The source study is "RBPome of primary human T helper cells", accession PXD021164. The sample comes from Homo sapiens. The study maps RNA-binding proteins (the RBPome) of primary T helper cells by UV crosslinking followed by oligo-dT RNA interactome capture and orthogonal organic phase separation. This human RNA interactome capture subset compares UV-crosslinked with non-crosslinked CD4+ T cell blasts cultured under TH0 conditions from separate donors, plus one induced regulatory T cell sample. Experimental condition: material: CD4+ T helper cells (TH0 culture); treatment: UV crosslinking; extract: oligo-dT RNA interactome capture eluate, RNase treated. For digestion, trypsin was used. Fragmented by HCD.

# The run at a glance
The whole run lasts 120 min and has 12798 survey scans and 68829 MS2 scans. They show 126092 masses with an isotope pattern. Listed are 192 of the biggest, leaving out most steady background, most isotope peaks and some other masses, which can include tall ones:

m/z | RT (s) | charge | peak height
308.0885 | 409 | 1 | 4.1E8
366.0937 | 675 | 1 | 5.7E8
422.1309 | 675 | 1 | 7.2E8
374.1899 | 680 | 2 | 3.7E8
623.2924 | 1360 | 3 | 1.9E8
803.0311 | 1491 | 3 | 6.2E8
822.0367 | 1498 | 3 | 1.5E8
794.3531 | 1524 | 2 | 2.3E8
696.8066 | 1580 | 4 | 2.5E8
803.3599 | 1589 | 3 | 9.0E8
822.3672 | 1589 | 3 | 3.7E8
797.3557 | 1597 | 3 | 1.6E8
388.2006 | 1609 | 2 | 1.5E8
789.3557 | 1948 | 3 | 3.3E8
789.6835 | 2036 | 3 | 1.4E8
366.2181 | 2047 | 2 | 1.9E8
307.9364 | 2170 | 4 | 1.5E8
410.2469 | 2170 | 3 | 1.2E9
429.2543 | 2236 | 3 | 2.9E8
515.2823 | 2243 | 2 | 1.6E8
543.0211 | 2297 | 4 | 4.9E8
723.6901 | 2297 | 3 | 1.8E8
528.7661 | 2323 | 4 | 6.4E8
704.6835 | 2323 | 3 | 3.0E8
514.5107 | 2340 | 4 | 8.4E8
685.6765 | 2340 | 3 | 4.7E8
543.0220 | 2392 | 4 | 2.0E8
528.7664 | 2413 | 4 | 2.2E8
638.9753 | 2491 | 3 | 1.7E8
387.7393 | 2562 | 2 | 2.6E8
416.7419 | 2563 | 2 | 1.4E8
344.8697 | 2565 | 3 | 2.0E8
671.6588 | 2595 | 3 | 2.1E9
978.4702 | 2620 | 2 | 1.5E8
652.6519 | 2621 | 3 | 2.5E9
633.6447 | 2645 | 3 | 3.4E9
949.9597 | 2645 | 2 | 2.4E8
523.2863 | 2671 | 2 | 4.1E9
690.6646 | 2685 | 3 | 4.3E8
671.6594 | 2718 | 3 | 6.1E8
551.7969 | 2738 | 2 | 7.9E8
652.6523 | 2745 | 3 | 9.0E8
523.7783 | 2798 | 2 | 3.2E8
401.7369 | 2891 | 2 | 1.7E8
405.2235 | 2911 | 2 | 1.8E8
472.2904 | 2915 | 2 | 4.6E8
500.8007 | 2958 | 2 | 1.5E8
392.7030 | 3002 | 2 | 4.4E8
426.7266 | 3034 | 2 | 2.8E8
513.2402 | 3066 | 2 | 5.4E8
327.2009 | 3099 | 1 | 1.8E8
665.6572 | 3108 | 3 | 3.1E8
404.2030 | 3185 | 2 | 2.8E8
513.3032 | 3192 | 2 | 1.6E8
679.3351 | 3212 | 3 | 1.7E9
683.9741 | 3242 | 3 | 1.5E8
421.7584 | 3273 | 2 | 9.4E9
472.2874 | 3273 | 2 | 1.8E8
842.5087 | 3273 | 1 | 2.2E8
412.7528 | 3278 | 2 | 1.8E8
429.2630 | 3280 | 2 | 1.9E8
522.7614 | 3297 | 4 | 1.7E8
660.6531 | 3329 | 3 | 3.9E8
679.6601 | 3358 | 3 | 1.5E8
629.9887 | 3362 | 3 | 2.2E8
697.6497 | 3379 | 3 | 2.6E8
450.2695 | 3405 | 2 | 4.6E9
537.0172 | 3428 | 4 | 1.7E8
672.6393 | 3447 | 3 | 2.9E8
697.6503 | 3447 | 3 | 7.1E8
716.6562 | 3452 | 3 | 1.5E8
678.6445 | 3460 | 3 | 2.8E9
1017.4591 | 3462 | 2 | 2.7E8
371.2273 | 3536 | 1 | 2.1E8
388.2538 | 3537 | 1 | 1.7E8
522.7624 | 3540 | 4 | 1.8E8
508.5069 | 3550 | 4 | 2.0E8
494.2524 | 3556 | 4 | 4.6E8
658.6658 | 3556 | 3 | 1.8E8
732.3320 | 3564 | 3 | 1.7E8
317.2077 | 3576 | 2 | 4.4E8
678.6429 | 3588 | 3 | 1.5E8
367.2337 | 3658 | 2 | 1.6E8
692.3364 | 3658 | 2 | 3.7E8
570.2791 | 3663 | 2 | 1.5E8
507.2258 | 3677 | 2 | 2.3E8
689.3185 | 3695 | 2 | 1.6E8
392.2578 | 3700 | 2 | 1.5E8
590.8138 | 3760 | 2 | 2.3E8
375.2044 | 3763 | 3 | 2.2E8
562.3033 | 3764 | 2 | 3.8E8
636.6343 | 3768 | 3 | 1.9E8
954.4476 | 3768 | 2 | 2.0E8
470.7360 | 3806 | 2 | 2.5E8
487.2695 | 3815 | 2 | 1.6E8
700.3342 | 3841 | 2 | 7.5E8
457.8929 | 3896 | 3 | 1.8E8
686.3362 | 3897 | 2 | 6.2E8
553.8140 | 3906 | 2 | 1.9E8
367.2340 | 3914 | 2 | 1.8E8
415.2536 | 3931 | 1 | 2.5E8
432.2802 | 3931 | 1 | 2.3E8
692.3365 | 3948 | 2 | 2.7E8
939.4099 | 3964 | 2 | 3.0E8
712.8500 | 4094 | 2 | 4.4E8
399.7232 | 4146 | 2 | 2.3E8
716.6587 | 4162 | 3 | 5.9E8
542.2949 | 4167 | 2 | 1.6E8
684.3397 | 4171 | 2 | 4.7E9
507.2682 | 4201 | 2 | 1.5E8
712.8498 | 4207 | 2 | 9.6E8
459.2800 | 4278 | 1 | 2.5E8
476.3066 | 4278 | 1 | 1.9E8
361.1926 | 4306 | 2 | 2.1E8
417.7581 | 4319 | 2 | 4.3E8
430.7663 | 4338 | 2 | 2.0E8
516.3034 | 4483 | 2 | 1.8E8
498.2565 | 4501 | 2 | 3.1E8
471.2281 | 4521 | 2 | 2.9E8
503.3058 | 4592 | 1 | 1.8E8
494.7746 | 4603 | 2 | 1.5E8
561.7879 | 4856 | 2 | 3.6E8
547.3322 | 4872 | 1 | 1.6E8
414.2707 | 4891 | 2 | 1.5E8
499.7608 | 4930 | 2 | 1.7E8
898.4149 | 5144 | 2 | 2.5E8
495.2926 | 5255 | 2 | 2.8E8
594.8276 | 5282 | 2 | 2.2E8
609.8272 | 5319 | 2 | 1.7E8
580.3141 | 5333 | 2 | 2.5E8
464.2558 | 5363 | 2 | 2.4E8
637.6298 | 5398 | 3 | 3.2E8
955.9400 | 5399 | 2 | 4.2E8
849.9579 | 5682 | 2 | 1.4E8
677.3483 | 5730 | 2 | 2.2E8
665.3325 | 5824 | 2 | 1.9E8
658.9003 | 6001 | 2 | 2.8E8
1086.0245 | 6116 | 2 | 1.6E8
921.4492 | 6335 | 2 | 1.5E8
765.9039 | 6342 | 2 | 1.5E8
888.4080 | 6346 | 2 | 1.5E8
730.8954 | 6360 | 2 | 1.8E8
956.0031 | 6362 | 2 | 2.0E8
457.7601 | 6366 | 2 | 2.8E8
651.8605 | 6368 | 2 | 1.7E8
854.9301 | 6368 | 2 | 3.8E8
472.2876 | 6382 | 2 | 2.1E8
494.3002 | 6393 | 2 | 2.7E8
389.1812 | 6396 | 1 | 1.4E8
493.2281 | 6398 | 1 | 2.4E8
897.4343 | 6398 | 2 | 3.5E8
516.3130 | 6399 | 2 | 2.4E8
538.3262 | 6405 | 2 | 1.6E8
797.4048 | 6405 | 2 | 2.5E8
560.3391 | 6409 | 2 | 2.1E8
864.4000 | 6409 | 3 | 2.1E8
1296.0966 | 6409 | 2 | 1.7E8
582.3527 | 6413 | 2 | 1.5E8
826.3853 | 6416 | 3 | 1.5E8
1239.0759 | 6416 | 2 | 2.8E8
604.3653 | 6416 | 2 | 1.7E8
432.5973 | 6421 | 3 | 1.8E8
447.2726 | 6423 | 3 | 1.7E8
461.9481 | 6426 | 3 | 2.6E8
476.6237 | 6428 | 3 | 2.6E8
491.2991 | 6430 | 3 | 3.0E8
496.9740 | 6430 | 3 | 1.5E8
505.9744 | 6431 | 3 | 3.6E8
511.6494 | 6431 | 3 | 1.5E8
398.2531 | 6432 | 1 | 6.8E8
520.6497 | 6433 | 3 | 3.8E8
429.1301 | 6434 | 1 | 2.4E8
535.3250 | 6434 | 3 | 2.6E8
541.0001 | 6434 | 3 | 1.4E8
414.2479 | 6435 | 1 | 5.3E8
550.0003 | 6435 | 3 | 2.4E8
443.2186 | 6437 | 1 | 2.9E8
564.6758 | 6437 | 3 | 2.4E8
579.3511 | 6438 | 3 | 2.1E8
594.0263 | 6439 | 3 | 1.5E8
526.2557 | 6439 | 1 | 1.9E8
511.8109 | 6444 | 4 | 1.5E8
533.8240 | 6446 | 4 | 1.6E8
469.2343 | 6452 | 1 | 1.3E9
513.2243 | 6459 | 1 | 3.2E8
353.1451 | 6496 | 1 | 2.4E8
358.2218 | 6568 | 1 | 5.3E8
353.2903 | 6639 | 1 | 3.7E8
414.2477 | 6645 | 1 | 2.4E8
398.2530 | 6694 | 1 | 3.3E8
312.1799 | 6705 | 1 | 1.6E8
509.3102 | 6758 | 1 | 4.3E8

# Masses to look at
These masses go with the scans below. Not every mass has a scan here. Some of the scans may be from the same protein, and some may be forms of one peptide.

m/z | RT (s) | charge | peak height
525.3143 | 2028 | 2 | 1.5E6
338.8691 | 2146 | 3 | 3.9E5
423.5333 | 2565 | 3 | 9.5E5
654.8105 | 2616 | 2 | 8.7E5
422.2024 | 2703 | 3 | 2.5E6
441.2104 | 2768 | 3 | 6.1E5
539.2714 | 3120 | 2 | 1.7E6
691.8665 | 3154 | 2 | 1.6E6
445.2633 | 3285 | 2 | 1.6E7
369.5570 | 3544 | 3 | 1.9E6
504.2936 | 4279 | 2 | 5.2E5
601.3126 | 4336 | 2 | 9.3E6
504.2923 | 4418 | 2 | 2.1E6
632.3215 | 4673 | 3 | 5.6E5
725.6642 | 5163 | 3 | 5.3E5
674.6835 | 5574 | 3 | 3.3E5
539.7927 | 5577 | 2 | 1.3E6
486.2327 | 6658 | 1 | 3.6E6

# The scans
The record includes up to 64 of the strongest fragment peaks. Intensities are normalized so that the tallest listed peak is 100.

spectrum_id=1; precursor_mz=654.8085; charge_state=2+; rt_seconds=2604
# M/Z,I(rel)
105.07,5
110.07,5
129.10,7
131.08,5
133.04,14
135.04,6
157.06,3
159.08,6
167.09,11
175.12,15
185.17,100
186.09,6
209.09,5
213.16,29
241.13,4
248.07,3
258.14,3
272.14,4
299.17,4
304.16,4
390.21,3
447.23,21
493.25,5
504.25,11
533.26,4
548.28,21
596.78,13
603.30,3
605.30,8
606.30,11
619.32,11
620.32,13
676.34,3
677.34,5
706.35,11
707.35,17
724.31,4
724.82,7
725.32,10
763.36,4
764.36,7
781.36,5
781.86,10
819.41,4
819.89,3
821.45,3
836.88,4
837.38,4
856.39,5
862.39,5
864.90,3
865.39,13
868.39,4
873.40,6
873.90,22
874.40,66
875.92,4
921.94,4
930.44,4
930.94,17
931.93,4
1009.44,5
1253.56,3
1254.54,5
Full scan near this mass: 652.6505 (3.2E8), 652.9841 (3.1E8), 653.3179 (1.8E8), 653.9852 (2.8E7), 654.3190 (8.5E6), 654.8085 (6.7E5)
Best candidate: (cam)-NKFDVDAADEK [0.25]
From: 5'-3' exoribonuclease 2 (XRN2, Q9H0D6), if the peptide is right
Annotation: 447.23 b3 | 129.10 y1-H2O | 1009.44 y9 | 862.39 y8 | 533.26 y5 | 258.14 y2-H2O

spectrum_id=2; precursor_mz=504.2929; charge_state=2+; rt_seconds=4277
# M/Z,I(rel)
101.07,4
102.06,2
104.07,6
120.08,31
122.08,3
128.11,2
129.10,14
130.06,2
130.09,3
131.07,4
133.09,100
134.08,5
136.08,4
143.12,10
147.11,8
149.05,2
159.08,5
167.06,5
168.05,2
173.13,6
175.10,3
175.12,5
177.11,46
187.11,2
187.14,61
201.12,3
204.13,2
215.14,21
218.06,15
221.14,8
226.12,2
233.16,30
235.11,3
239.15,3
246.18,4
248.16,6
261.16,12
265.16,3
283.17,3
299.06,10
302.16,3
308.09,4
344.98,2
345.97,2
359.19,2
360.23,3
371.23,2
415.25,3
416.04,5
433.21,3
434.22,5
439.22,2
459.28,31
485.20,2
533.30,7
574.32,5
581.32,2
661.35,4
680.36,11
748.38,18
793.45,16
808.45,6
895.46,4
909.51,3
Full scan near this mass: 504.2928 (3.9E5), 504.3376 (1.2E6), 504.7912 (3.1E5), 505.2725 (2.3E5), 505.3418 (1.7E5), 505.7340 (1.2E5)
Best candidate: TIIFVE(cam)TK [0.90]
From: Probable ATP-dependent RNA helicase DDX17 (DDX17, Q92841)
Annotation: 187.14 a2 | 120.08 imm(F) | 215.14 b2 | 793.45 y6 | 129.10 y1-H2O | 680.36 y5 | 147.11 y1 | 533.30 y4 | 248.16 y2 | 434.22 y3 | 130.09 y1-NH3 | 360.23 internal IFV | 433.21 internal FVE(cam)

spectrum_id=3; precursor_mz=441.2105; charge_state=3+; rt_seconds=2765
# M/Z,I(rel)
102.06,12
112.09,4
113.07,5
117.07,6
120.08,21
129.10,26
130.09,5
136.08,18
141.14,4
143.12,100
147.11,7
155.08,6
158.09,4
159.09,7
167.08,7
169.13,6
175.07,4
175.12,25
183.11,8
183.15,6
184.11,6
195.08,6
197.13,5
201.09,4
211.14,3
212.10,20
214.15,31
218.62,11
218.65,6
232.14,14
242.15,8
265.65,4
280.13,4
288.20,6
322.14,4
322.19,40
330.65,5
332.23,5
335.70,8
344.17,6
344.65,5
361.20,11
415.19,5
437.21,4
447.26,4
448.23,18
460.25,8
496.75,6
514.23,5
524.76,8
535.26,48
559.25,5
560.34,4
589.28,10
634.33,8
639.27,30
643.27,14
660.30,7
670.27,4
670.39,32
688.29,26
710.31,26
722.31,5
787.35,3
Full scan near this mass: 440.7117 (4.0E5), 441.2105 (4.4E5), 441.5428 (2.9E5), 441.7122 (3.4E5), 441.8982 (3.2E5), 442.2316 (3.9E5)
Best candidate: (cam)-SEREEVSSWR [0.70]; or SE(cam)REEVSSWR [0.15]
The peaks do not settle the modification site.
From: Eukaryotic translation initiation factor 3 subunit A (EIF3A, Q14152)
Annotation (top candidate): 535.26 y4 | 688.29 b5 | 175.12 y1 | 448.23 y3 | 102.06 imm(E) | 361.20 y2 | 589.28 y9²⁺ | 524.76 y8²⁺ | 634.33 y5 | 660.30 a5 | 159.09 imm(W) | 117.07 a1 | 344.17 y2-NH3 | 559.25 b4 | 344.65 b5²⁺ | 112.09 imm(R-NH3) | 158.09 y1-NH3 | 280.13 b4²⁺

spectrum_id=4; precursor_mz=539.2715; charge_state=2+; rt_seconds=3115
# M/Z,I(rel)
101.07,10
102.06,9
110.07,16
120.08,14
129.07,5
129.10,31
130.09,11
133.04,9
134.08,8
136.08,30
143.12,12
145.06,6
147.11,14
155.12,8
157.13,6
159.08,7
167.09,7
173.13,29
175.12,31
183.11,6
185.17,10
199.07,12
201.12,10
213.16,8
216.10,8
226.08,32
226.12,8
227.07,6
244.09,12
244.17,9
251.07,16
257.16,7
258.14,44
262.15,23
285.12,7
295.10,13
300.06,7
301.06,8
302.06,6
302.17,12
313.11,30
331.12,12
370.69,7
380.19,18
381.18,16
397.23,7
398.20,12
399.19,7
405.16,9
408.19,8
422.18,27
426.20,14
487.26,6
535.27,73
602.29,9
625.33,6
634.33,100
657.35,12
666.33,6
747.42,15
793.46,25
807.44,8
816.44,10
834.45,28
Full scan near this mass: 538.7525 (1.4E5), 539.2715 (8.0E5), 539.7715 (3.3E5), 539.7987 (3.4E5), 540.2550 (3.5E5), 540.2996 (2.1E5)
Best candidate: ENSIVLC(cam)SR [0.99]
From: Isoform F of Constitutive coactivator of PPAR-gamma-like protein 1 (FAM120A, Q9NZB2-6)
Annotation: 634.33 y5 | 535.27 y4 | 226.08 b2-H2O | 175.12 y1 | 313.11 b3-H2O | 173.13 internal SI-CO | 834.45 y7 | 422.18 y3 | 262.15 y2 | 747.42 y6 | 426.20 b4-H2O | 244.09 b2 | 331.12 b3 | 185.17 internal IV-CO | 201.12 internal SI | 816.44 y7-H2O | 102.06 a1 | 405.16 y3-NH3 | 133.04 imm(C(cam)) | 213.16 internal IV | 216.10 a2 | 227.07 b2-NH3 | 183.11 internal SI-H2O

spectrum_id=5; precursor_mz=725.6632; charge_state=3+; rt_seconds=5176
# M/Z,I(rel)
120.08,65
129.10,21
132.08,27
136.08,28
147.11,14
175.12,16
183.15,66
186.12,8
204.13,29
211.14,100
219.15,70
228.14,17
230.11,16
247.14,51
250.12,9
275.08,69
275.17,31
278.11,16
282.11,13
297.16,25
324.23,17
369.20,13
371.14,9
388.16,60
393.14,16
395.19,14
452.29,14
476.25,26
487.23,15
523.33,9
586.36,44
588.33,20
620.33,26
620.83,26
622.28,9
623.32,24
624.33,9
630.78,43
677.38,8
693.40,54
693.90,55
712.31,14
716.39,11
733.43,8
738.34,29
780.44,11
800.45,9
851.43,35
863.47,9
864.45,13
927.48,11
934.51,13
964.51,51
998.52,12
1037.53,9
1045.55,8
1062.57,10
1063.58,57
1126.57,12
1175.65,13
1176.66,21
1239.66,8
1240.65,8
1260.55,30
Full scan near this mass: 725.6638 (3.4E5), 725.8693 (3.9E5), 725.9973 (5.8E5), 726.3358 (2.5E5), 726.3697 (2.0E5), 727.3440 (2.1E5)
Best candidate: FVINYDYPNSSEDYVH(cam)R [0.40]
From: Probable ATP-dependent RNA helicase DDX17 (DDX17, Q92841), if the peptide is right
Annotation: 219.15 a2 | 120.08 imm(F) | 247.14 b2 | 630.78 y10²⁺ | 1260.55 y10 | 136.08 imm(Y) | 393.14 internal NYD | 175.12 y1 | 712.31 y11²⁺ | 369.20 y2 | 622.28 y10-NH3²⁺

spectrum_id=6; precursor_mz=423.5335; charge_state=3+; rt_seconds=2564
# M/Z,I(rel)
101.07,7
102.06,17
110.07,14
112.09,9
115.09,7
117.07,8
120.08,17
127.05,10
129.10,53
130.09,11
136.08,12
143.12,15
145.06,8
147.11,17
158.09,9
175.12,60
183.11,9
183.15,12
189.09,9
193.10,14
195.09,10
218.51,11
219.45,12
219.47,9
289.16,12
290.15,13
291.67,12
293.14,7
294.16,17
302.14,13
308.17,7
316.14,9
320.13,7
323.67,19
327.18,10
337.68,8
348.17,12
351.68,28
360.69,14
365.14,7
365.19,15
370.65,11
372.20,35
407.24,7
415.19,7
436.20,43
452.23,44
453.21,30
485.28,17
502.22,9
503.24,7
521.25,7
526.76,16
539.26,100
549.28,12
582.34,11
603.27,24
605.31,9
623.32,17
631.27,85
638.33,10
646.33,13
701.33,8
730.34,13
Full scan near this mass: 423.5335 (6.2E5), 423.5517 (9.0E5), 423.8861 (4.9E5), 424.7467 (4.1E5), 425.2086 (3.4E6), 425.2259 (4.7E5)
Best candidate: SEREEVSSW(kyn)R [0.90]
From: Eukaryotic translation initiation factor 3 subunit A (EIF3A, Q14152)
Annotation: 539.26 y4 | 631.27 b5 | 175.12 y1 | 452.23 y3 | 603.27 a5 | 102.06 imm(E) | 526.76 y8²⁺ | 365.19 y2 | 730.34 b6 | 348.17 y2-NH3 | 638.33 y5 | 112.09 imm(R-NH3) | 316.14 b5²⁺ | 502.22 b4 | 189.09 a2 | 158.09 y1-NH3 | 521.25 y4-H2O | 365.14 internal SSW(kyn)

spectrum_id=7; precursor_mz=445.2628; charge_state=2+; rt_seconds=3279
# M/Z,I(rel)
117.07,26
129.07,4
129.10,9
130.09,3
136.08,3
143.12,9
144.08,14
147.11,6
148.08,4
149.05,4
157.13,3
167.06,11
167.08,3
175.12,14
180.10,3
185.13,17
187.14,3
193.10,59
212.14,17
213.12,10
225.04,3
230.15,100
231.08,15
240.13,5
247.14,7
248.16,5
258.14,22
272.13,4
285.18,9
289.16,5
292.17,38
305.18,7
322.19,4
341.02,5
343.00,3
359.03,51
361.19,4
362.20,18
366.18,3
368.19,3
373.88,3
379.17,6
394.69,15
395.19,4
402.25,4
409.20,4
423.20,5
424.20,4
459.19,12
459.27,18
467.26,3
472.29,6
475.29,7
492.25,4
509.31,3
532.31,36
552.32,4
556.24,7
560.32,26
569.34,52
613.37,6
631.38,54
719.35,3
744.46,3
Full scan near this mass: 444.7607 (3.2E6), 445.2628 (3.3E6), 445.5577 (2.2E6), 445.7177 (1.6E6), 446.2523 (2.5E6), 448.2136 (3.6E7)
Best candidate: KEVQKEK isolated at M+1 [0.55]
From: Titin (TTN, Q8WZ42), if the peptide is right
Annotation: 230.15 a2 | 631.38 y5 | 532.31 y4 | 258.14 b2 | 129.10 y1-H2O | 147.11 y1 | 613.37 b5 | 240.13 b2-H2O | 467.26 b4-H2O | 130.09 y1-NH3

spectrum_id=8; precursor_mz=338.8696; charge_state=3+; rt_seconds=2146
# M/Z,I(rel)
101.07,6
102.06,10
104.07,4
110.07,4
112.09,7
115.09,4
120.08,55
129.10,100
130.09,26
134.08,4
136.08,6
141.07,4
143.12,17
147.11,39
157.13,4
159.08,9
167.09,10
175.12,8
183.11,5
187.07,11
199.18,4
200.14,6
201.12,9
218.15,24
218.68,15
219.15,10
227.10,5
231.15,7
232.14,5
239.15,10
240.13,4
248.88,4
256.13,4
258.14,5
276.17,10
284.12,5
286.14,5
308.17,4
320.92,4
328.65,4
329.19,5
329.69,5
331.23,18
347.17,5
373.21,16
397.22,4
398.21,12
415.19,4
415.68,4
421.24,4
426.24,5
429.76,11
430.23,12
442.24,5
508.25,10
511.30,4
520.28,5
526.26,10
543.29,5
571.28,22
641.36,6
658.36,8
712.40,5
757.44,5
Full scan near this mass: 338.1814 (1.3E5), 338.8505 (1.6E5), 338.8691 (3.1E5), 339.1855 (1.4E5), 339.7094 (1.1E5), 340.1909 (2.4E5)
Best candidate: (cam)-VREEILAK [0.45]; or VRE(cam)EILAK [0.35]
The peaks do not settle the modification site.
From: 5'-3' exoribonuclease 2 (XRN2, Q9H0D6)
Annotation (top candidate): 129.10 a1 | 147.11 y1 | 130.09 y1-NH3 | 218.15 y2 | 571.28 b4 | 331.23 y3 | 429.76 y7²⁺ | 102.06 imm(E) | 201.12 y2-NH3 | 112.09 imm(R-NH3) | 200.14 y2-H2O | 426.24 b7-NH3²⁺ | 543.29 a4 | 442.24 b3 | 286.14 b4²⁺ | 415.19 internal REE | 421.24 y7-NH3²⁺

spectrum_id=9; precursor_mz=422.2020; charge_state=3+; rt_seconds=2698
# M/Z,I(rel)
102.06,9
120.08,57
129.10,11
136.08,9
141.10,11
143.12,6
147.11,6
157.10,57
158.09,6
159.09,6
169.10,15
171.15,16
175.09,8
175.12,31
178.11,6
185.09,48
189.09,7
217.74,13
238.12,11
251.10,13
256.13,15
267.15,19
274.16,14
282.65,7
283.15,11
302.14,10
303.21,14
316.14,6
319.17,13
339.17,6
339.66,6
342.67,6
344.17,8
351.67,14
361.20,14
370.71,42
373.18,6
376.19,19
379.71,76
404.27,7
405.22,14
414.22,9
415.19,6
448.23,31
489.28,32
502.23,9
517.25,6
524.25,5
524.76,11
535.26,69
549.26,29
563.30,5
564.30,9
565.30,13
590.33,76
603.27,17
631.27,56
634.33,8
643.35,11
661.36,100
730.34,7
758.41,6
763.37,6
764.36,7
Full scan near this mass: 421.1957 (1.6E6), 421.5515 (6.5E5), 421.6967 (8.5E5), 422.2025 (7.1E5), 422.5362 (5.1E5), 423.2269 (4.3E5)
Relative to scan 6, this peptide measures about 3.99 Da lighter. Recurring here: that scan's b4, b5, b5²⁺, b6 and y1. Shifted by that mass, divided by the ion's charge: that scan's y2 to 361.20, y3 to 448.23, y4 to 535.26, y5 to 634.33, y8²⁺ to 524.76.
Best candidate: SEREEVSSWR [0.99]
From: Eukaryotic translation initiation factor 3 subunit A (EIF3A, Q14152)
Annotation: 535.26 y4 | 631.27 b5 | 448.23 y3 | 175.12 y1 | 603.27 a5 | 361.20 y2 | 524.76 y8²⁺ | 102.06 imm(E) | 502.23 b4 | 634.33 y5 | 344.17 y2-NH3 | 730.34 b6 | 189.09 a2 | 415.19 internal ERE | 316.14 b5²⁺ | 159.09 imm(W) | 373.18 b3 | 517.25 y4-H2O | 763.37 y6 | 158.09 y1-NH3

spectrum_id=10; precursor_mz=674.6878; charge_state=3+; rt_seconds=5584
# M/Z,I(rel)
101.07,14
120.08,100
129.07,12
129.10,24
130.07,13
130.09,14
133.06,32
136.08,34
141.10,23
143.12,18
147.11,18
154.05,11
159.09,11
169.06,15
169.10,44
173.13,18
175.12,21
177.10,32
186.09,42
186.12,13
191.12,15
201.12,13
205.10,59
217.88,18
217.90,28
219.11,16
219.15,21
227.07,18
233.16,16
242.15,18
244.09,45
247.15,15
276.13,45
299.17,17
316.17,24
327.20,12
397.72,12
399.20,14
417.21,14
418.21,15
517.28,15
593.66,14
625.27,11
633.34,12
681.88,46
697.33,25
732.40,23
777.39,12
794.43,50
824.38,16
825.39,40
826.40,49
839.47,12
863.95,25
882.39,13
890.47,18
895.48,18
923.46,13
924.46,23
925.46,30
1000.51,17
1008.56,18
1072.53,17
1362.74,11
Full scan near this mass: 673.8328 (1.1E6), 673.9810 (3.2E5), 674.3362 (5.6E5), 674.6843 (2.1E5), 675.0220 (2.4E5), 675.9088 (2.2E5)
Best candidate: DQPAFTPSGILTPH(cam)ALGSR [0.35]
From: 5'-3' exoribonuclease 2 (XRN2, Q9H0D6), if the peptide is right
Annotation: 120.08 imm(F) | 794.43 y7 | 681.88 y13²⁺ | 244.09 b2 | 316.17 internal PAF | 924.46 b18²⁺ | 732.40 y14²⁺ | 175.12 y1 | 242.15 internal ALG | 1008.56 y9 | 895.48 y8 | 227.07 b2-NH3 | 417.21 internal PAFT | 101.07 imm(Q) | 593.66 y17³⁺ | 633.34 y12²⁺ | 777.39 y7-NH3 | 397.72 y7²⁺ | 1362.74 y13

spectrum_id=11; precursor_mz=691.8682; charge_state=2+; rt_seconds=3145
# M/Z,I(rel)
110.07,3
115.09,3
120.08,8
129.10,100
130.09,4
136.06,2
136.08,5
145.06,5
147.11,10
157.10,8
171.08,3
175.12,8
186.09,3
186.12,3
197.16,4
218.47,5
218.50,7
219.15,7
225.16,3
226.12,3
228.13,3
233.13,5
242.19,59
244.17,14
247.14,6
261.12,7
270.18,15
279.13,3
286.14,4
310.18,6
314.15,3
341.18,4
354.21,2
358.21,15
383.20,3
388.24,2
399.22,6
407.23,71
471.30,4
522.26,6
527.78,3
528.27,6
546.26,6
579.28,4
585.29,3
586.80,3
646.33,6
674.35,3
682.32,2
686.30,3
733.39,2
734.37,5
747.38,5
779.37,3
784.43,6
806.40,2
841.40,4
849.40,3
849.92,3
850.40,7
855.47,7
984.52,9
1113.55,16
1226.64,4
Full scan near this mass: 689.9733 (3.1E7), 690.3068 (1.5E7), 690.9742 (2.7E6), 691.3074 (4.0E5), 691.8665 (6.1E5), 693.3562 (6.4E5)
Best candidate: (cam)-VLEEANQAINPK [0.90]
From: Probable ATP-dependent RNA helicase DDX17 (DDX17, Q92841)
Annotation: 129.10 a1 | 242.19 a2 | 1113.55 y10 | 270.18 b2 | 358.21 y3 | 244.17 y2 | 147.11 y1 | 984.52 y9 | 157.10 b1 | 855.47 y8 | 399.22 b3 | 784.43 y7 | 1226.64 y11 | 341.18 y3-NH3 | 841.40 b7 | 471.30 y4 | 130.09 y1-NH3 | 314.15 internal ANQ | 228.13 internal IN | 186.09 internal AN

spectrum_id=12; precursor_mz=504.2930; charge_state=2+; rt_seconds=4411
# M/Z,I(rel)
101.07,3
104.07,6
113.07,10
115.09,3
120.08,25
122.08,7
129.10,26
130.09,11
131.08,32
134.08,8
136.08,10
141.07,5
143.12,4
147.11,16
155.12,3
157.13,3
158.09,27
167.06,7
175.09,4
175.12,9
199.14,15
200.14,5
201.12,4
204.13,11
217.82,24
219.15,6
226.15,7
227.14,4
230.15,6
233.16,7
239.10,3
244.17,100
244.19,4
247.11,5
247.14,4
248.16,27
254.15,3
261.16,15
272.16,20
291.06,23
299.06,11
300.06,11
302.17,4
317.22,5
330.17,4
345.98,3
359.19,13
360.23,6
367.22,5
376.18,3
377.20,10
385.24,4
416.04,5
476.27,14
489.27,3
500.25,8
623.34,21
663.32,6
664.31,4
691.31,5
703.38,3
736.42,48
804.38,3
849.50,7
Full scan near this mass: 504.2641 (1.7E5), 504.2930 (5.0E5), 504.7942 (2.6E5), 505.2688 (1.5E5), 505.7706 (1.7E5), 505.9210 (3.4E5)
Best candidate: (cam)-TIIFVETK [0.85]
From: Probable ATP-dependent RNA helicase DDX17 (DDX17, Q92841)
Annotation: 244.17 a2 | 736.42 y6 | 131.08 a1 | 248.16 y2 | 129.10 y1-H2O | 120.08 imm(F) | 623.34 y5 | 272.16 b2 | 147.11 y1 | 261.16 internal IF | 476.27 y4 | 359.19 y3-H2O | 130.09 y1-NH3 | 377.20 y3 | 233.16 internal IF-CO | 849.50 y7 | 230.15 y2-H2O | 360.23 internal IFV | 219.15 internal FV-CO | 330.17 internal VET | 247.14 internal FV | 385.24 b3 | 489.27 internal IFVE | 254.15 b2-H2O | 376.18 internal FVE

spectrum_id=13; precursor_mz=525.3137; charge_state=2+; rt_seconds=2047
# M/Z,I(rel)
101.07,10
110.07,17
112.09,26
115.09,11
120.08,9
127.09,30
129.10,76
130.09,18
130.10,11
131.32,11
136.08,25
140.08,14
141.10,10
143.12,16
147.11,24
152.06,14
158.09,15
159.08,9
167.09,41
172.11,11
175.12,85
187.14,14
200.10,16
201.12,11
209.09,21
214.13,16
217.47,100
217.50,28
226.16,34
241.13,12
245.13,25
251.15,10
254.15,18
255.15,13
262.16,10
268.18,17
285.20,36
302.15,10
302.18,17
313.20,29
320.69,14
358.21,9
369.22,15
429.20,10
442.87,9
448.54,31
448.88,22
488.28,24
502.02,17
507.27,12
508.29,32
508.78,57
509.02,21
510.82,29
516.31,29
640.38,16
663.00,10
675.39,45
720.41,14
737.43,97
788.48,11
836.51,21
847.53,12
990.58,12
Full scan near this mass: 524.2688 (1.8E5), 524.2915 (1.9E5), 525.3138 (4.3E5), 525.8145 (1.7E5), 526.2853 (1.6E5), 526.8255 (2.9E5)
Best candidate: (cam)-RVPPPALSR [0.90]
From: Eukaryotic translation initiation factor 3 subunit A (EIF3A, Q14152)
Annotation: 737.43 y7 | 175.12 y1 | 675.39 b6 | 285.20 a2 | 516.31 prec-H2O²⁺ | 313.20 b2 | 112.09 imm(R-NH3) | 245.13 y2-NH3 | 836.51 y8 | 254.15 b4²⁺ | 640.38 y6 | 214.13 b1 | 158.09 y1-NH3 | 369.22 y7²⁺ | 320.69 y6²⁺ | 720.41 y7-NH3 | 788.48 b7 | 262.16 y2 | 358.21 y3-NH3

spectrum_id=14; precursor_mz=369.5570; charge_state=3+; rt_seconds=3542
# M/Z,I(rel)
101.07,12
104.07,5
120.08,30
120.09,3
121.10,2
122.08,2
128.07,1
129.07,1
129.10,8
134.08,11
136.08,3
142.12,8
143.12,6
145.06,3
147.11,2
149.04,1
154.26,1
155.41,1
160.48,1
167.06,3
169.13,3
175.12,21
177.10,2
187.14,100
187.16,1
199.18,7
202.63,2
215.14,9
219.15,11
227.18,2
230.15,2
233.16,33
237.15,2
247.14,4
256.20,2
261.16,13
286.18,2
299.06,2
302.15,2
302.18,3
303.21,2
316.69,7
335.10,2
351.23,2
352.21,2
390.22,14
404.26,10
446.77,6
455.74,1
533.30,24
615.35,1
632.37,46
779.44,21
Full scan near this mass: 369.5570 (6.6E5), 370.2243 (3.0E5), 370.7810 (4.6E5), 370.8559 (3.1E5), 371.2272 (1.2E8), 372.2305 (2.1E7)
Compared with scan 2, the neutral mass is about 99.08 Da heavier. The peaks in common include scan 2's b2. Shifted by that mass: that scan's y3 to 533.30 (y4 here), y4 to 632.37 (y5 here), y5 to 779.44 (y6 here).
Best candidate: TIIFVETKR [0.99]
From: Probable ATP-dependent RNA helicase DDX17 (DDX17, Q92841)
Annotation: 187.14 a2 | 632.37 y5 | 233.16 internal IF-CO | 120.08 imm(F) | 533.30 y4 | 175.12 y1 | 779.44 y6 | 390.22 y6²⁺ | 261.16 internal IF | 219.15 internal FV-CO | 404.26 y3 | 215.14 b2 | 316.69 y5²⁺ | 199.18 internal II-CO | 446.77 y7²⁺ | 247.14 internal FV | 303.21 y2 | 227.18 internal II | 202.63 y3²⁺ | 230.15 internal TK | 615.35 y5-NH3

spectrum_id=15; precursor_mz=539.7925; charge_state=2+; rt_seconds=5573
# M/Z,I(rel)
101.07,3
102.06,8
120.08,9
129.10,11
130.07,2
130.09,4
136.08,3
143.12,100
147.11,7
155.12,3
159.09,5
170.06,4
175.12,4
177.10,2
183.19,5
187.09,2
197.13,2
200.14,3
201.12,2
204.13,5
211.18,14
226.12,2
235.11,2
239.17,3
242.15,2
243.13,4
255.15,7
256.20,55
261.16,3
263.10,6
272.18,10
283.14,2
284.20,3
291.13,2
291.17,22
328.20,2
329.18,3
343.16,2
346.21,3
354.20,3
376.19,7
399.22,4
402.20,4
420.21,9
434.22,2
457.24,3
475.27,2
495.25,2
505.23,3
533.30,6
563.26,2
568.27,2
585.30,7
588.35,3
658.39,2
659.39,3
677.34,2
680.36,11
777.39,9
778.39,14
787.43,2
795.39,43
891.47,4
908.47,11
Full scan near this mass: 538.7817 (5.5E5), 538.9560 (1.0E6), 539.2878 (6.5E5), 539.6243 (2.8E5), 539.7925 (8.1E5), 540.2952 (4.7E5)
Best candidate: (cam)-LIDFLESGK [0.85]
From: Probable ATP-dependent RNA helicase DDX17 (DDX17, Q92841)
Annotation: 143.12 a1 | 256.20 a2 | 795.39 y7 | 291.17 y3 | 908.47 y8 | 129.10 y1-H2O | 680.36 y6 | 420.21 y4 | 120.08 imm(F) | 102.06 imm(E) | 376.19 internal IDF | 147.11 y1 | 263.10 internal DF | 533.30 y5 | 204.13 y2 | 402.20 y4-H2O | 243.13 internal LE | 399.22 b3 | 130.09 y1-NH3 | 505.23 internal DFLE | 284.20 b2 | 261.16 internal FL | 235.11 internal DF-CO

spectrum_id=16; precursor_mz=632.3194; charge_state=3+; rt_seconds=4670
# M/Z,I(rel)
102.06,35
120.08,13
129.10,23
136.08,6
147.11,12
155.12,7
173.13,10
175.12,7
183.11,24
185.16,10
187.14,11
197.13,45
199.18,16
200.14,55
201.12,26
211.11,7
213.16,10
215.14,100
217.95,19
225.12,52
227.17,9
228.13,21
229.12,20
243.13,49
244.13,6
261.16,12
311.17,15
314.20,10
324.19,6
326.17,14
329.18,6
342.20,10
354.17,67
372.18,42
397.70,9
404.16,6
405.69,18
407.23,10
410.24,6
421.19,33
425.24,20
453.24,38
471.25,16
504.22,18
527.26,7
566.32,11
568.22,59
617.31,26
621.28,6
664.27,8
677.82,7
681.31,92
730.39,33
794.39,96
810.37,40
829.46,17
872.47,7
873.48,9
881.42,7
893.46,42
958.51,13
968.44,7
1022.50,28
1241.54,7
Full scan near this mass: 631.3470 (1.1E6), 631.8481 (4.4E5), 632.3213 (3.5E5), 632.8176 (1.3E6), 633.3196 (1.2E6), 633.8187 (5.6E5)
Best candidate: NLTVILSDASAPGEGEH(cam)K [0.55]; or NLTVILSDASAPGEGE(cam)HK [0.15]
The peaks do not settle the modification site.
From: 5'-3' exoribonuclease 2 (XRN2, Q9H0D6), if the peptide is right
Annotation (top candidate): 200.14 a2 | 810.37 y7 | 102.06 imm(E) | 129.10 y1-H2O | 228.13 b2 | 405.69 y7²⁺ | 311.17 b3-H2O | 147.11 y1 | 527.26 y4 | 968.44 y9 | 881.42 y8 | 1241.54 y12 | 211.11 b2-NH3 | 677.82 y13²⁺ | 329.18 b3 | 621.28 y12²⁺ | 410.24 b4-H2O

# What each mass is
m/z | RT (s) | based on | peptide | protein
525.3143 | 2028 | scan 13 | (cam)-RVPPPALSR | EIF3A
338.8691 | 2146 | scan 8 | (cam)-VREEILAK (site uncertain) | XRN2
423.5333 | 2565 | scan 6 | SEREEVSSW(kyn)R | EIF3A
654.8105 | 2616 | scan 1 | (cam)-NKFDVDAADEK (only a guess) | XRN2, if the peptide is right
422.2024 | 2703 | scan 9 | SEREEVSSWR | EIF3A
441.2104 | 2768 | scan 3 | (cam)-SEREEVSSWR (site uncertain) | EIF3A
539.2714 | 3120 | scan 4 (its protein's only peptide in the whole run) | ENSIVLC(cam)SR | FAM120A (rests on one peptide)
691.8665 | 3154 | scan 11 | (cam)-VLEEANQAINPK | DDX17
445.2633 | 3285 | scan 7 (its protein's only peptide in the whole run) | KEVQKEK isolated at M+1 (uncertain) | TTN, if the peptide is right (rests on one peptide)
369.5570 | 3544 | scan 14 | TIIFVETKR | DDX17
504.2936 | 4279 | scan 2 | TIIFVE(cam)TK | DDX17
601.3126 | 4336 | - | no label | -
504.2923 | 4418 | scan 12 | (cam)-TIIFVETK | DDX17
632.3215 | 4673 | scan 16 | NLTVILSDASAPGEGEH(cam)K (uncertain) | XRN2, if the peptide is right
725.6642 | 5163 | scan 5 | FVINYDYPNSSEDYVH(cam)R (only a guess) | DDX17, if the peptide is right
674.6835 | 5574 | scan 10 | DQPAFTPSGILTPH(cam)ALGSR (only a guess) | XRN2, if the peptide is right
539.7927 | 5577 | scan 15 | (cam)-LIDFLESGK | DDX17
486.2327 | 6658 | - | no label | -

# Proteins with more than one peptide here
- Scans 2, 11, 12, 14 and 15: 4 peptides of Probable ATP-dependent RNA helicase DDX17 (DDX17, Q92841). These scans cover residues 305-313, 421-429 and 536-547 of its 729 residues. Scan 5 may belong here too.
- Scans 3, 6, 9 and 13: 2 peptides of Eukaryotic translation initiation factor 3 subunit A (EIF3A, Q14152). These scans cover residues 1302-1311 and 1329-1337 of its 1382 residues.